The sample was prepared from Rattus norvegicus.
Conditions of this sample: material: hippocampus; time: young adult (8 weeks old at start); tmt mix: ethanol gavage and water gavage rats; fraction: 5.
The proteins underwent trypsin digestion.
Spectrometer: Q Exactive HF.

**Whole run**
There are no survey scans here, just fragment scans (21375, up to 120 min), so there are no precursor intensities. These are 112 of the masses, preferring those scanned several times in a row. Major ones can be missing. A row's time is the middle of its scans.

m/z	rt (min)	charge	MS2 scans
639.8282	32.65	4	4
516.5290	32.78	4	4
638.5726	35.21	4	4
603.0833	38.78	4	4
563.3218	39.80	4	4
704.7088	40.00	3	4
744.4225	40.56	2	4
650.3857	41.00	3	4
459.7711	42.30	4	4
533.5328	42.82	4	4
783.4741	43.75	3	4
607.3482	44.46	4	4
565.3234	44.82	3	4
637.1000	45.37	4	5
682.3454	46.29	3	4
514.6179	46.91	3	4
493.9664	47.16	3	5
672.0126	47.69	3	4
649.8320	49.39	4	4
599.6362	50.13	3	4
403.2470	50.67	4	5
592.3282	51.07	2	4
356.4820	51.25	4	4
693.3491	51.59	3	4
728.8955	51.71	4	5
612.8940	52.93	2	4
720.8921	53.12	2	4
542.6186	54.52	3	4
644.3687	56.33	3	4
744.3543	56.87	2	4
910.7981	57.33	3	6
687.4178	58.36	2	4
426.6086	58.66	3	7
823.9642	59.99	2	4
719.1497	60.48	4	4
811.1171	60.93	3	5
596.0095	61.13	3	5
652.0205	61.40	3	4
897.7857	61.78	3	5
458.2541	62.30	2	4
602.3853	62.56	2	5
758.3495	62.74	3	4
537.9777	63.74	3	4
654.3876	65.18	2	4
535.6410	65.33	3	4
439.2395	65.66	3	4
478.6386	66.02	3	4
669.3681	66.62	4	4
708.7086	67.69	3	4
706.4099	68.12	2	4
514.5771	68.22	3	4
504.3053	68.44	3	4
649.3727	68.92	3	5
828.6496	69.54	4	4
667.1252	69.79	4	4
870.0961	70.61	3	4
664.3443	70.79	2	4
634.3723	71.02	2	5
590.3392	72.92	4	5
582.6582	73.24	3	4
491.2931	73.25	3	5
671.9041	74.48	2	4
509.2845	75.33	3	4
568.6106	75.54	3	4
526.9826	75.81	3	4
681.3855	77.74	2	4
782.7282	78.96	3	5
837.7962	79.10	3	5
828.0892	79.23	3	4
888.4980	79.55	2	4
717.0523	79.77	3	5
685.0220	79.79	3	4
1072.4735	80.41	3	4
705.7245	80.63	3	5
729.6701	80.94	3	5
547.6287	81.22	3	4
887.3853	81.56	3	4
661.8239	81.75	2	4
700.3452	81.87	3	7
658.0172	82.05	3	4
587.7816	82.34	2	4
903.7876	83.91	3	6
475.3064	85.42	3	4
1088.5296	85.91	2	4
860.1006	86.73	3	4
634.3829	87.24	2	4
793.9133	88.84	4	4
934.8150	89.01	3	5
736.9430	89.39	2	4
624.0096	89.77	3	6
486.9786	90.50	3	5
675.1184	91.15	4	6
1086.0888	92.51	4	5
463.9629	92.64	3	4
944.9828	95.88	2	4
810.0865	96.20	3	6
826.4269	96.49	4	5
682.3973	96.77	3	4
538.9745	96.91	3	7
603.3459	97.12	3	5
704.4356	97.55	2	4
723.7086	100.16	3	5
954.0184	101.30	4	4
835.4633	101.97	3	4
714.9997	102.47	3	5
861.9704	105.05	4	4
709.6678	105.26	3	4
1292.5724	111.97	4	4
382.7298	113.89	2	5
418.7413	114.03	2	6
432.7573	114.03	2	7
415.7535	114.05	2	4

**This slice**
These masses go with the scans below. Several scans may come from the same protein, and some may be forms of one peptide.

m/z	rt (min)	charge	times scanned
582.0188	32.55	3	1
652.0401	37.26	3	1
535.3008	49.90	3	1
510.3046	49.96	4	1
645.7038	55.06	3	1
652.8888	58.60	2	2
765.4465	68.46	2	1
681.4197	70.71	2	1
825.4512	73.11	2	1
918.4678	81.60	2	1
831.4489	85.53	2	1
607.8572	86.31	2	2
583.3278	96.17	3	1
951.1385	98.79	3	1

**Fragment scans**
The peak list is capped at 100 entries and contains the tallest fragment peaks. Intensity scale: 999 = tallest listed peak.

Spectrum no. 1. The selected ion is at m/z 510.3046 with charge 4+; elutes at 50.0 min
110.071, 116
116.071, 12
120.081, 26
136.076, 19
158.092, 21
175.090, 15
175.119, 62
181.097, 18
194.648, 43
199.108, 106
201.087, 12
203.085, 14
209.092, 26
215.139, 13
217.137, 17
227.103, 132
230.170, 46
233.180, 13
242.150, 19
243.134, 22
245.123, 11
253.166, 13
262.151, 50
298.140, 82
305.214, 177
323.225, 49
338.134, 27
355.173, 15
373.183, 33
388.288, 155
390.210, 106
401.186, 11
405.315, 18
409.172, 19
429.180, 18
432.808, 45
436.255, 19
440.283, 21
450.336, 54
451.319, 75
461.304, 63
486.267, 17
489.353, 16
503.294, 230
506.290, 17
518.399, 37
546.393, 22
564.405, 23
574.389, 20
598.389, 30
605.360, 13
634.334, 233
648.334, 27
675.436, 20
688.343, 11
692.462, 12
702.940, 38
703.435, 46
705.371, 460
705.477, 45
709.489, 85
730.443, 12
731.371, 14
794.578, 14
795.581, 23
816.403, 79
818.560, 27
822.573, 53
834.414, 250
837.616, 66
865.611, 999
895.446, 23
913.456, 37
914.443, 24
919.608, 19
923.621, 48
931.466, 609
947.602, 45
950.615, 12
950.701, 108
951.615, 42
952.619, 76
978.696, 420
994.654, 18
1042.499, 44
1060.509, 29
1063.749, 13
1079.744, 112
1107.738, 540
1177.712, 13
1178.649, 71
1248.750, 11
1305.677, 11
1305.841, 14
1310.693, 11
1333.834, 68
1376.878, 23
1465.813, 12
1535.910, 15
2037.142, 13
Shortlist:
- K(+304.21)K(+304.21)IEPEAMLQSR (prob. 80%)
- (+304.21)-KK(+304.21)IEPEAMLQSR (prob. 15%)
These differ only in where the modification sits.
Protein: Band 4.1-like protein 1 (Epb41l1, Q9WTP0)
Fragment assignments (best match):
  158.092 y1-NH3
  175.090 internal AM-CO
  175.119 y1
  199.108 internal EP-CO
  201.087 internal EA
  203.085 internal AM
  209.092 internal EP-H2O
  215.139 internal IE-CO
  227.103 internal EP
  242.150 internal LQ
  243.134 internal IE
  245.123 y2-NH3
  262.151 y2
  298.140 internal PEA
  305.214 tag ion
  373.183 y3-NH3
  390.210 y3
  405.315 a1
  429.180 internal PEAM
  486.267 y4-NH3
  503.294 y4
  518.399 internal K(+304.21)I-CO
  546.393 internal K(+304.21)I
  634.334 y5
  675.436 internal K(+304.21)IE
  688.343 y6-NH3
  702.940 b7 2+
  705.371 y6
  816.403 y7-H2O
  834.414 y7
  837.616 a2
  865.611 b2
  913.456 y8-H2O
  914.443 y8-NH3
  931.466 y8
  950.701 a3
  978.696 b3
  1042.499 y9-H2O
  1060.509 y9
  1079.744 a4
  1107.738 b4
  1305.841 a6
  1333.834 b6
  1535.910 b8

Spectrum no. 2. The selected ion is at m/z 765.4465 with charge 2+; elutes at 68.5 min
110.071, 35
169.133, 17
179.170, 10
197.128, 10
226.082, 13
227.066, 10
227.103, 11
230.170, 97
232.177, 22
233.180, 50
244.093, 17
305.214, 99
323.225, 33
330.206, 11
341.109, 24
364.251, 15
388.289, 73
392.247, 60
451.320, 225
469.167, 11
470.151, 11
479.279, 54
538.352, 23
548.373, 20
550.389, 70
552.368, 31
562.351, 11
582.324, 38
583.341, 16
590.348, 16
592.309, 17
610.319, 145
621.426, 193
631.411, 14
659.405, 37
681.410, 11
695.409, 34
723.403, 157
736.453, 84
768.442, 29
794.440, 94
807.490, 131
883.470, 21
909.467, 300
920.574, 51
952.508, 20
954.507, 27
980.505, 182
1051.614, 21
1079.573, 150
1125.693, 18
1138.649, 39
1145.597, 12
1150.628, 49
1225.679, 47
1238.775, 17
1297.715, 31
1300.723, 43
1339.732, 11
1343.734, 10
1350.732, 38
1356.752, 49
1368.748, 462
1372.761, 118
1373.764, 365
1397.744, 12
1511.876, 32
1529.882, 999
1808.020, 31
Shortlist:
- (+304.21)-SSMIADAVK(+304.21) (prob. 99%)
Protein: Isocitrate dehydrogenase [NAD] subunit beta, mitochondrial (Idh3B, Q68FX0)
Fragment assignments:
  305.214 tag ion
  364.251 a1
  392.247 b1
  451.320 y1
  479.279 b2
  550.389 y2
  582.324 a3
  592.309 b3-H2O
  610.319 b3
  621.426 y3
  695.409 a4
  723.403 b4
  736.453 y4
  794.440 b5
  807.490 y5
  909.467 b6
  920.574 y6
  952.508 a7
  980.505 b7
  1051.614 y7
  1079.573 b8
  1138.649 y8
  1529.882 prec

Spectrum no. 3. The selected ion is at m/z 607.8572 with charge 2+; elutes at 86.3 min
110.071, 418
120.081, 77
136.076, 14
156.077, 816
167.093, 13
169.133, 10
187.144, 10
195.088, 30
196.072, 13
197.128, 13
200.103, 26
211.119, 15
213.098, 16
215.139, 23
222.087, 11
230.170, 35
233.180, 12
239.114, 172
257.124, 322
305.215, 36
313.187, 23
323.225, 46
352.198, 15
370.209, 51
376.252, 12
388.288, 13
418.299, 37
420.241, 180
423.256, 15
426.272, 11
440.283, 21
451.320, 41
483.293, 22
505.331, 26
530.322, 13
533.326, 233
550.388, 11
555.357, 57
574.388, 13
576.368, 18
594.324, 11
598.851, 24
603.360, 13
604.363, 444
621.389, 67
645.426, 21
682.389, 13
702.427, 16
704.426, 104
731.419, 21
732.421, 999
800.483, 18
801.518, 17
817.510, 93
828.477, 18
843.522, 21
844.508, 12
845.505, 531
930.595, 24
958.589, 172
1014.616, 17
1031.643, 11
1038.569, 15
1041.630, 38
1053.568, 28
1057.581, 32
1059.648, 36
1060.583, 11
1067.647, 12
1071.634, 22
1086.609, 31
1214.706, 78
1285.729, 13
Shortlist:
- (+304.21)-DIAQLLTH (prob. 99%)
Protein: Protein SCAI (Scai, A0A8I6GB80)
Fragment assignments:
  110.071 Imm-H
  156.077 y1
  187.144 internal LT-CO
  197.128 internal LT-H2O
  200.103 internal AQ
  215.139 internal LT
  239.114 y2-H2O
  257.124 y2
  305.215 tag ion
  313.187 internal IAQ
  352.198 y3-H2O
  370.209 y3
  420.241 b1
  426.272 internal IAQL
  483.293 y4
  505.331 a2
  533.326 b2
  576.368 a3
  594.324 y5-NH3
  598.851 prec-H2O 2+
  604.363 b3
  682.389 y6
  704.426 a4
  732.421 b4
  817.510 a5
  828.477 b5-NH3
  845.505 b5
  930.595 a6
  958.589 b6
  1041.630 b7-H2O
  1214.706 prec

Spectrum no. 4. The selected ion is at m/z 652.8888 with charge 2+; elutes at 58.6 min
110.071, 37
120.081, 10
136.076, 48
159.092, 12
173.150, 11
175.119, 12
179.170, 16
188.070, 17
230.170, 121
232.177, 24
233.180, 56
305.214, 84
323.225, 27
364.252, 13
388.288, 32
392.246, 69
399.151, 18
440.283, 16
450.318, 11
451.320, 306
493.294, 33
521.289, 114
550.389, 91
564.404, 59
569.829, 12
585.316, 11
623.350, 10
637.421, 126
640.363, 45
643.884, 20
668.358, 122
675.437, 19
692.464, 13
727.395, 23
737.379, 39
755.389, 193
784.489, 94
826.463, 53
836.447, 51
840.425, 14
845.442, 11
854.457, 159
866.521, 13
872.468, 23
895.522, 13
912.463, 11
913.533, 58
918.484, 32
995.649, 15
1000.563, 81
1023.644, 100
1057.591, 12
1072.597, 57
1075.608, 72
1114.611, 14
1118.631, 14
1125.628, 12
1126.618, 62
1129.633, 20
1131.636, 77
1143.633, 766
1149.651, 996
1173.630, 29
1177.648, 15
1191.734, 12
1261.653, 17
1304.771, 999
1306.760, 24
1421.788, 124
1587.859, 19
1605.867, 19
Shortlist: no confident match

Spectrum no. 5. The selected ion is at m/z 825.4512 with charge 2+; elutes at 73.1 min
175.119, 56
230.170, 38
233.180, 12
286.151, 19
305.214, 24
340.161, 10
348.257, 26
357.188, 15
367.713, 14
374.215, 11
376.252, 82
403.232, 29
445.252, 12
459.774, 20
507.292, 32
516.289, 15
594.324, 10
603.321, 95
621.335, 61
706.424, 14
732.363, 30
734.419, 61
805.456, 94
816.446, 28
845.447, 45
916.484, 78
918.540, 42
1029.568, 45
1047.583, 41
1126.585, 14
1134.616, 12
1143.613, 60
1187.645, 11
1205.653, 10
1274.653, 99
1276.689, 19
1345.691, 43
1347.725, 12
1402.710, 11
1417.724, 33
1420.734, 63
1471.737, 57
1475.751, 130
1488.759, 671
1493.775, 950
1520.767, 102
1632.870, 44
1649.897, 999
Shortlist:
- (+304.21)-AMNLALESAAAQR (prob. 99%)
Protein: Disks large-associated protein 2 (Dlgap2, P97837)
Fragment assignments:
  175.119 y1
  286.151 y2-NH3
  305.214 tag ion
  348.257 a1
  357.188 y3-NH3
  374.215 y3
  376.252 b1
  445.252 y4
  507.292 b2
  516.289 y5
  603.321 y6
  621.335 b3
  706.424 a4
  732.363 y7
  734.419 b4
  805.456 b5
  816.446 prec-H2O 2+
  845.447 y8
  916.484 y9
  918.540 b6
  1029.568 y10
  1047.583 b7
  1126.585 y11-NH3
  1134.616 b8
  1143.613 y11
  1187.645 b9-H2O
  1205.653 b9
  1274.653 y12
  1276.689 b10
  1347.725 b11
  1649.897 prec

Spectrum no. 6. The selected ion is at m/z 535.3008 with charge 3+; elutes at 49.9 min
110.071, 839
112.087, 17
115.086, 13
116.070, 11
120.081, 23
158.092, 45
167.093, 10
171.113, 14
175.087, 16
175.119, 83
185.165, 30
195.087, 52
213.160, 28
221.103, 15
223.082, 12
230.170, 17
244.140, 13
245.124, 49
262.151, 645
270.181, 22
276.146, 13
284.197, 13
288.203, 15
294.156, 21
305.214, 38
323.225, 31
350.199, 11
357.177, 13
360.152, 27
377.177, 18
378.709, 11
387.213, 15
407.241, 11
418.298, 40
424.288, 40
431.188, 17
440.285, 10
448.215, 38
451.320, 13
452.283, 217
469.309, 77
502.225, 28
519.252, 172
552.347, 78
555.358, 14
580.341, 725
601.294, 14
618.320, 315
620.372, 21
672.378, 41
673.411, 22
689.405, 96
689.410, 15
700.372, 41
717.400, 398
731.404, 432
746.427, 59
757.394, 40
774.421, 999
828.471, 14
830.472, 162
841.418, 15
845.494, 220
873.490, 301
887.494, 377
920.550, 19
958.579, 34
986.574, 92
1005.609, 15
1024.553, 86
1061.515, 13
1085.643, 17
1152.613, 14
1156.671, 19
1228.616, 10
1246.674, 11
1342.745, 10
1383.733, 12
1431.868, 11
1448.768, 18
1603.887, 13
Shortlist:
- (+304.21)-FQHGVIVAADSR (prob. 99%)
Protein: Proteasome subunit beta type-5 (Psmb5, P28075)
Fragment assignments:
  110.071 Imm-H
  112.087 Imm-R-NH3
  120.081 Imm-F
  158.092 y1-NH3
  167.093 internal HG-CO
  171.113 internal VA
  175.119 y1
  185.165 internal VI-CO
  195.087 internal HG
  213.160 internal VI
  244.140 y2-H2O
  245.124 y2-NH3
  262.151 y2
  270.181 internal GVI
  284.197 internal IVA
  294.156 internal HGV
  305.214 tag ion
  350.199 b3-H2O 2+
  357.177 internal VAAD
  360.152 y3-NH3
  377.177 y3
  378.709 b4-H2O 2+
  407.241 internal HGVI
  424.288 a1
  431.188 y4-NH3
  448.215 y4
  452.283 b1
  502.225 y5-NH3
  519.252 y5
  552.347 a2
  580.341 b2
  601.294 y6-NH3
  618.320 y6
  689.405 a3
  700.372 b3-NH3
  717.400 b3
  731.404 y7
  746.427 a4
  757.394 b4-NH3
  774.421 b4
  830.472 y8
  845.494 a5
  873.490 b5
  887.494 y9
  958.579 a6
  986.574 b6
  1024.553 y10
  1085.643 b7
  1152.613 y11
  1156.671 b8
  1342.745 b10
  1603.887 prec

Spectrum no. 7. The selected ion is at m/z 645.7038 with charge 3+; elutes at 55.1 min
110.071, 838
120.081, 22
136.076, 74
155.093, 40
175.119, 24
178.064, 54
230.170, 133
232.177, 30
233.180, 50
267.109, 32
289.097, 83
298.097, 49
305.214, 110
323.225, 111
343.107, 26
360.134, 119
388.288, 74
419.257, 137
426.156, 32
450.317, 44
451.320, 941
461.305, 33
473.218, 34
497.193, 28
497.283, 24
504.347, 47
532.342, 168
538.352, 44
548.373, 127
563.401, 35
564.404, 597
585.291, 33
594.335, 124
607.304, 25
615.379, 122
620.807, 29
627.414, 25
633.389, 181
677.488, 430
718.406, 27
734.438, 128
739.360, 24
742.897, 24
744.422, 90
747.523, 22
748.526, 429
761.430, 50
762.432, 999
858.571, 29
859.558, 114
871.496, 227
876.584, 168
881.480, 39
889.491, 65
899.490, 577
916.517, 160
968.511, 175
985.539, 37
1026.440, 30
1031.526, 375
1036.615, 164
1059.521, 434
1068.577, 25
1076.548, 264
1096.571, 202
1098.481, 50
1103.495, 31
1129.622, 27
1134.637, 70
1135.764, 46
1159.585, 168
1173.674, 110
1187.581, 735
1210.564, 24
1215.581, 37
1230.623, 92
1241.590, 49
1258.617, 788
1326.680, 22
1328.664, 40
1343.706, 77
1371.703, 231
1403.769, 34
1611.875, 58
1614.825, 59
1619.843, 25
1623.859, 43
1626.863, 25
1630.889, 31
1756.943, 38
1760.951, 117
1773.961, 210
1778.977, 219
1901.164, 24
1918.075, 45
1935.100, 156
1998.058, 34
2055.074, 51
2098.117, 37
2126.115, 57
Shortlist:
- (+304.21)-NITEHC(+57.02)QALIK(+304.21) (prob. 99%)
Protein: ATP-dependent DNA helicase Q1 (Recql, Q6AYJ1)
Fragment assignments:
  110.071 Imm-H
  267.109 internal EH
  289.097 internal C(+57.02)Q
  298.097 internal HC(+57.02)
  305.214 tag ion
  360.134 internal C(+57.02)QA
  419.257 b1
  426.156 internal HC(+57.02)Q
  451.320 y1
  473.218 internal C(+57.02)QAL
  497.193 internal HC(+57.02)QA
  504.347 a2
  532.342 b2
  564.404 y2
  585.291 b7-H2O 2+
  615.379 b3-H2O
  620.807 b8-H2O 2+
  633.389 b3
  677.488 y3
  734.438 a4
  742.897 b10 2+
  744.422 b4-H2O
  748.526 y4
  762.432 b4
  859.558 y5-NH3
  871.496 a5
  876.584 y5
  881.480 b5-H2O
  899.490 b5
  1031.526 a6
  1036.615 y6
  1059.521 b6
  1159.585 a7
  1173.674 y7
  1187.581 b7
  1230.623 a8
  1241.590 b8-NH3
  1258.617 b8
  1343.706 a9
  1371.703 b9
  1403.769 y9
  1935.100 prec

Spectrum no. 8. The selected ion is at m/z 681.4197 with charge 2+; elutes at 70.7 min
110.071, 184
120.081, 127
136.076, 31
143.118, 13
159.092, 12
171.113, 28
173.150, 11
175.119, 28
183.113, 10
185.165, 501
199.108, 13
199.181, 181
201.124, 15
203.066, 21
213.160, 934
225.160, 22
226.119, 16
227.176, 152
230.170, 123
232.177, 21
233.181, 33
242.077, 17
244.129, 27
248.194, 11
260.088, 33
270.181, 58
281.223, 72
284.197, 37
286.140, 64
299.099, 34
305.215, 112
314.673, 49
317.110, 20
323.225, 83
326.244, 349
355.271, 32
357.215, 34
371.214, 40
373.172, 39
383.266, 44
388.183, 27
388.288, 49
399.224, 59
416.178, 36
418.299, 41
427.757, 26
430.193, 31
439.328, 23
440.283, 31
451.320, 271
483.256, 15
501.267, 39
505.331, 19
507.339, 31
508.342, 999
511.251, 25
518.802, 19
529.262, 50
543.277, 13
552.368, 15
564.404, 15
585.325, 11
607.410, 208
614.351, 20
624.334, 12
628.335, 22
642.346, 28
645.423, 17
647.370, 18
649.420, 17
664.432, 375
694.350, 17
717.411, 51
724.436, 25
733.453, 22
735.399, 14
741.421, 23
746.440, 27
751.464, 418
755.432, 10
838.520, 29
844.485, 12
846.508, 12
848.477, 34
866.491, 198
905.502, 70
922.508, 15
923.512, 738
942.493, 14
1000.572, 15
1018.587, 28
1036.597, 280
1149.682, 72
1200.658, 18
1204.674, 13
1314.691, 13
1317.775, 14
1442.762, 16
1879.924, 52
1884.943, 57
Shortlist:
- VIILGDSGVGK(+304.21) (prob. 99%)
Protein: Ras-related protein Rab-7a (Rab7a, P09527)
Fragment assignments:
  143.118 internal LG-CO
  171.113 internal LG
  185.165 a2
  199.181 internal II-CO
  203.066 internal DS
  213.160 b2
  226.119 internal SGV-H2O
  227.176 internal II
  242.077 internal GDS-H2O
  244.129 internal SGV
  260.088 internal GDS
  284.197 internal ILG
  286.140 internal LGD
  305.215 tag ion
  317.110 internal GDSG
  326.244 b3
  373.172 internal LGDS
  399.224 internal ILGD
  439.328 b4
  451.320 y1
  508.342 y2
  518.802 y8 2+
  607.410 y3
  664.432 y4
  733.453 y5-H2O
  751.464 y5
  755.432 b8
  848.477 y6-H2O
  866.491 y6
  905.502 y7-H2O
  923.512 y7
  1018.587 y8-H2O
  1036.597 y8
  1149.682 y9

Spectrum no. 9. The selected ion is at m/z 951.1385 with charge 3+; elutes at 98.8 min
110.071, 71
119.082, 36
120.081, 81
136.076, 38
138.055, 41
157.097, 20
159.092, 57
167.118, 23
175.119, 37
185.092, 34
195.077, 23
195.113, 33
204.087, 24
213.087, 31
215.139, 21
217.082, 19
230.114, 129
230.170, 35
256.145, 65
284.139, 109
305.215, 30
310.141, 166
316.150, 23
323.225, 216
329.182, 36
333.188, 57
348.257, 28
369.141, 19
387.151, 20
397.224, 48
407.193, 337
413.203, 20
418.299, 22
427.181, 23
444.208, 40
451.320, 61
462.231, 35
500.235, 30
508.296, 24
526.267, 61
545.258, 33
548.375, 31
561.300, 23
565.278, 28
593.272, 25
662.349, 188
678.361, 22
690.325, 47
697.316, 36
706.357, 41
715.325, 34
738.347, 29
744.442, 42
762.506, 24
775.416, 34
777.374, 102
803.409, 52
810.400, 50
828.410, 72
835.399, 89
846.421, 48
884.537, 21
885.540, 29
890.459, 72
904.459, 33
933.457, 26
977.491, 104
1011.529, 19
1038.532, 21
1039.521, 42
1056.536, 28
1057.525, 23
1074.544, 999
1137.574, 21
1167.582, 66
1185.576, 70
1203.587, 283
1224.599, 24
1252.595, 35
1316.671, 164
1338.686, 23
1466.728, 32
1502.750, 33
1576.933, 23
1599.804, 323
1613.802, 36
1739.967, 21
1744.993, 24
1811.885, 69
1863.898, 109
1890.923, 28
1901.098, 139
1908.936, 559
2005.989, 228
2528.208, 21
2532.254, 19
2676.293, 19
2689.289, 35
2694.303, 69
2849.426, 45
Shortlist:
- TQVDTSTLPPPDPWLEPSLDTVETGR (prob. 99%)
Protein: Disks large-associated protein 2 (Dlgap2, P97837)
Fragment assignments:
  157.097 internal PS-CO
  159.092 Imm-W
  167.118 internal PP-CO
  175.119 y1
  185.092 internal PS
  195.113 internal PP
  213.087 b2-NH3
  215.139 internal TL
  217.082 internal DT
  230.114 b2
  256.145 internal PW-CO
  284.139 internal PW
  310.141 internal PPD
  316.150 internal VDT
  329.182 b3
  333.188 y3
  397.224 internal PWL
  407.193 internal PPPD
  413.203 internal PSLD
  427.181 b4-NH3
  444.208 b4
  462.231 y4
  526.267 internal PWLE
  545.258 b5
  561.300 y5
  593.272 internal PPDPW
  662.349 y6
  690.325 internal PPPDPW
  706.357 internal PPDPWL
  715.325 b7-H2O
  738.347 internal PDPWLE
  777.374 y7
  828.410 b8-H2O
  846.421 b8
  890.459 y8
  977.491 y9
  1056.536 y10-H2O
  1057.525 y10-NH3
  1074.544 y10
  1137.574 b11
  1185.576 y11-H2O
  1203.587 y11
  1252.595 b12
  1316.671 y12
  1502.750 y13
  1599.804 y14
  1811.885 y16
  1890.923 y17-H2O
  1908.936 y17
  2005.989 y18

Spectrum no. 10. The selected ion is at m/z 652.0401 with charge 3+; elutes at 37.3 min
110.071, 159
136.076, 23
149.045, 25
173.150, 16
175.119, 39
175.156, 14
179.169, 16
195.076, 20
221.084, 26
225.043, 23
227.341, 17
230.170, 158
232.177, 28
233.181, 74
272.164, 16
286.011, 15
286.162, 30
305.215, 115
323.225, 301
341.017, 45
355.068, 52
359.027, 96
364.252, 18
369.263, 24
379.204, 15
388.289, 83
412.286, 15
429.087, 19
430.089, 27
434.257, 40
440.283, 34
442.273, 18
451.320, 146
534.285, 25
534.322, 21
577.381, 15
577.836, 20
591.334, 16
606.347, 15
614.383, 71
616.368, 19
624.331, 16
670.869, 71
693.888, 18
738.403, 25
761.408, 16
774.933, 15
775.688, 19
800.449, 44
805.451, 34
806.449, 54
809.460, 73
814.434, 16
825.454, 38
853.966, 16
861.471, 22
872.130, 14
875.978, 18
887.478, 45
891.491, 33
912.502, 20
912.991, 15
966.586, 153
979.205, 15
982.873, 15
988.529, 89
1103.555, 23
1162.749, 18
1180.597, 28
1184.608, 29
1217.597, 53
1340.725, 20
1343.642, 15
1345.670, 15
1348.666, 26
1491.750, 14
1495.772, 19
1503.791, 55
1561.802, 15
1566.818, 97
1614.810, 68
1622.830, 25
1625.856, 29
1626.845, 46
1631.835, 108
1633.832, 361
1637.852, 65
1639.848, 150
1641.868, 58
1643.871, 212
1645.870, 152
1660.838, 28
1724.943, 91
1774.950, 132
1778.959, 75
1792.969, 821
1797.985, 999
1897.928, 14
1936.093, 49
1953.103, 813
Shortlist:
- (+304.21)-K(+304.21)DSSQEGYK(+304.21) (prob. 80%)
- (+304.21)-K(+304.21)DSQSEGYK(+304.21) (prob. 10%)
The order of two neighbouring residues is in doubt.
Protein: Potassium voltage-gated channel subfamily B member 2 (Kcnb2, Q63099), if the peptide is right
Fragment assignments (best match):
  136.076 Imm-Y
  305.215 tag ion
  369.263 b1 2+
  451.320 y1
  577.836 b5 2+
  614.383 y2
  670.869 b7 2+
  800.449 y4
  1217.597 y8
  1340.725 b7
  1503.791 b8

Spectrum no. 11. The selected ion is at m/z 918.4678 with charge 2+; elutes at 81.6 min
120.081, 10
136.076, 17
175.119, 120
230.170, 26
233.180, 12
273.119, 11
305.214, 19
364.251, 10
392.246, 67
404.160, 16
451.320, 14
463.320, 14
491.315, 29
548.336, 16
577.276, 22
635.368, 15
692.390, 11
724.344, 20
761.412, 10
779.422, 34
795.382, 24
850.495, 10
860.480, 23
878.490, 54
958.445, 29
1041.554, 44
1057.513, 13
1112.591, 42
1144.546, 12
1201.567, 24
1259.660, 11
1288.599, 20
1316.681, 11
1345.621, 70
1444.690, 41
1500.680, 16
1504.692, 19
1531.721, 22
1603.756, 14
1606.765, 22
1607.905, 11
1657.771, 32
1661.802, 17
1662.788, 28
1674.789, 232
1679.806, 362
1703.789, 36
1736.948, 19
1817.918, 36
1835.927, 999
Shortlist:
- (+304.21)-SVGSGSVYAFGVMDR (prob. 99%)
Protein: Proteasome subunit beta type-5 (Psmb5, P28075)
Fragment assignments:
  120.081 Imm-F
  136.076 Imm-Y
  175.119 y1
  273.119 y2-NH3
  305.214 tag ion
  364.251 a1
  392.246 b1
  404.160 y3-NH3
  463.320 a2
  491.315 b2
  548.336 b3
  577.276 y5
  635.368 b4
  692.390 b5
  724.344 y6
  761.412 b6-H2O
  779.422 b6
  795.382 y7
  850.495 a7
  860.480 b7-H2O
  878.490 b7
  958.445 y8
  1041.554 b8
  1057.513 y9
  1112.591 b9
  1144.546 y10
  1201.567 y11
  1259.660 b10
  1288.599 y12
  1316.681 b11
  1345.621 y13
  1444.690 y14
  1661.802 b14
  1835.927 prec

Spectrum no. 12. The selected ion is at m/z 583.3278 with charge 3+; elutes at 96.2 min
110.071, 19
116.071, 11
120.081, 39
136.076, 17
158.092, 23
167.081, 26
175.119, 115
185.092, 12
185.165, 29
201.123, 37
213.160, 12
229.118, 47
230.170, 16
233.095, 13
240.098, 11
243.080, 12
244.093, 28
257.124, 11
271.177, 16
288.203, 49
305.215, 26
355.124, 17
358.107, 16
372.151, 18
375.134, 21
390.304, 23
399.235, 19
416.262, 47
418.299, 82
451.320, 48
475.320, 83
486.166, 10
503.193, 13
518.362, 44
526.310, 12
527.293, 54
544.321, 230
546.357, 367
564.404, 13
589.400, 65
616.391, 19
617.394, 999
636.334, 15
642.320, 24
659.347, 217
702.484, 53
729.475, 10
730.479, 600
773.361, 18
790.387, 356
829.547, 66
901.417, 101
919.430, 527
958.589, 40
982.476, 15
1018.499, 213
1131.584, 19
Shortlist:
- (+304.21)-LGAALVEMDQQLR (prob. 99%)
Protein: Diacylglycerol kinase (Dgkd, A0ABK0M875)
Fragment assignments:
  158.092 y1-NH3
  175.119 y1
  185.165 internal LV-CO
  201.123 internal VE-CO
  213.160 internal LV
  229.118 internal VE
  244.093 internal DQ
  257.124 internal QQ
  271.177 y2-NH3
  288.203 y2
  305.215 tag ion
  372.151 internal DQQ
  375.134 internal MDQ
  390.304 a1
  399.235 y3-NH3
  416.262 y3
  418.299 b1
  475.320 b2
  503.193 internal MDQQ
  518.362 a3
  526.310 y4-H2O
  527.293 y4-NH3
  544.321 y4
  546.357 b3
  589.400 a4
  617.394 b4
  642.320 y5-NH3
  659.347 y5
  702.484 a5
  730.479 b5
  773.361 y6-NH3
  790.387 y6
  829.547 b6
  901.417 y7-H2O
  919.430 y7
  958.589 b7
  1018.499 y8
  1131.584 y9

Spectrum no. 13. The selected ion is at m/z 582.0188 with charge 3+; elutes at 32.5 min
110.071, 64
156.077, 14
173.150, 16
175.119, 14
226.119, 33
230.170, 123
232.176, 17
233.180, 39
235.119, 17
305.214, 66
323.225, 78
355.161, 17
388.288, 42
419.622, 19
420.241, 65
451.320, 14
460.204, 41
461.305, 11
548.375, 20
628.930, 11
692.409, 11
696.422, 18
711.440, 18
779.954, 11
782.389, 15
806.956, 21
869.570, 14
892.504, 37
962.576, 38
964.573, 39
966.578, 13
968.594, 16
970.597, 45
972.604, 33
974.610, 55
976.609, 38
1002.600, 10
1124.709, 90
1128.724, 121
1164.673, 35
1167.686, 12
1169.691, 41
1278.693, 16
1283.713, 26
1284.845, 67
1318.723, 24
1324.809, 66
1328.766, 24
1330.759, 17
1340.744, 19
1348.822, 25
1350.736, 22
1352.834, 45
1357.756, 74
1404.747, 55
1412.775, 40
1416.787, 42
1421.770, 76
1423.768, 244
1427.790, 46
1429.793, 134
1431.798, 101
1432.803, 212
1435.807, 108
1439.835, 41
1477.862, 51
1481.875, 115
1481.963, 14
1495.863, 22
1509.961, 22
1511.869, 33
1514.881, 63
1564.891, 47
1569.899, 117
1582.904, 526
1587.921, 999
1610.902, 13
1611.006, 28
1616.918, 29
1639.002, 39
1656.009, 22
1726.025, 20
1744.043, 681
Shortlist:
- (+304.21)-DK(+304.21)K(+304.21)PQES (prob. 90%)
Protein: Band 4.1-like protein 1 (Epb41l1, Q9WTP0)
Fragment assignments:
  305.214 tag ion
  420.241 b1
  460.204 y4
  892.504 y5
  1284.845 b3
  1324.809 y6
  1481.963 a5
  1509.961 b5
  1611.006 a6
  1639.002 b6
  1744.043 prec

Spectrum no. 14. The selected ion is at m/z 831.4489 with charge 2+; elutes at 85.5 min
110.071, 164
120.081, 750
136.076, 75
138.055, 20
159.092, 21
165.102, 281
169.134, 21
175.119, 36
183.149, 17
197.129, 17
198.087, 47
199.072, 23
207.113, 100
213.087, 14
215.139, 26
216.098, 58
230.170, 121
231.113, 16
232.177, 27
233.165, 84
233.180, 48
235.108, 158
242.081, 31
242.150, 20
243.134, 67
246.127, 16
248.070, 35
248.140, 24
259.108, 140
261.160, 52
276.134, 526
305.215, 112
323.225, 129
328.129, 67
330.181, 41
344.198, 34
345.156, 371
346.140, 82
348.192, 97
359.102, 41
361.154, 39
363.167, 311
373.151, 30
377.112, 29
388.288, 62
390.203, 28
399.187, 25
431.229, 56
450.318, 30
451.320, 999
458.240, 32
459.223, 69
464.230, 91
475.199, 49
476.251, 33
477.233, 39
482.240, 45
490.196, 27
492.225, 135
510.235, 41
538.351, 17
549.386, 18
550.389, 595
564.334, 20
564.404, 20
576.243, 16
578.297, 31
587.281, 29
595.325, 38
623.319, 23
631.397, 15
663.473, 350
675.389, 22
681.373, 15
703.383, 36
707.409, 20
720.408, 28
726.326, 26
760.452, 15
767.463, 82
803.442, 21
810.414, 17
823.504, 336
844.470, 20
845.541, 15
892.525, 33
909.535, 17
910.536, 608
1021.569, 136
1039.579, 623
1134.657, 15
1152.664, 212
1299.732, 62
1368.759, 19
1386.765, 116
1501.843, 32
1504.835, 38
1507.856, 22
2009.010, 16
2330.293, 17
Shortlist: none found

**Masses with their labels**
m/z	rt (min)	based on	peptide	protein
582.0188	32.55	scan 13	(+304.21)-DK(+304.21)K(+304.21)PQES	Epb41l1
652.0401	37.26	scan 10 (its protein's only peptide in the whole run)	(+304.21)-K(+304.21)DSSQEGYK(+304.21) (uncertain)	Kcnb2, if the peptide is right (rests on one peptide)
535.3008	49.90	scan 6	(+304.21)-FQHGVIVAADSR	Psmb5
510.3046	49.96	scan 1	K(+304.21)K(+304.21)IEPEAMLQSR (site uncertain)	Epb41l1
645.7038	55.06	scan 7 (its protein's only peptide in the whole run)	(+304.21)-NITEHC(+57.02)QALIK(+304.21)	Recql (rests on one peptide)
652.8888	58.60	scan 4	unassigned	-
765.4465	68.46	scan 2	(+304.21)-SSMIADAVK(+304.21)	Idh3B
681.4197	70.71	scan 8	VIILGDSGVGK(+304.21)	Rab7a
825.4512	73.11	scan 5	(+304.21)-AMNLALESAAAQR	Dlgap2
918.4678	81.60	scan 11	(+304.21)-SVGSGSVYAFGVMDR	Psmb5
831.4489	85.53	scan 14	unassigned	-
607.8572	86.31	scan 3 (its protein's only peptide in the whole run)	(+304.21)-DIAQLLTH	Scai (rests on one peptide)
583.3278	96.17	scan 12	(+304.21)-LGAALVEMDQQLR	Dgkd
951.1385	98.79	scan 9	TQVDTSTLPPPDPWLEPSLDTVETGR	Dlgap2

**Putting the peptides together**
- Scans 1 and 13: 2 peptides of Band 4.1-like protein 1 (Epb41l1, Q9WTP0). These scans cover residues 708-719 and 873-879 of its 879 residues.
- Scans 5 and 9: 2 peptides of Disks large-associated protein 2 (Dlgap2, P97837). These scans cover residues 676-688 and 839-864 of its 1059 residues.
- Scans 6 and 11: 2 peptides of Proteasome subunit beta type-5 (Psmb5, P28075). These scans cover residues 67-78 and 186-200 of its 263 residues.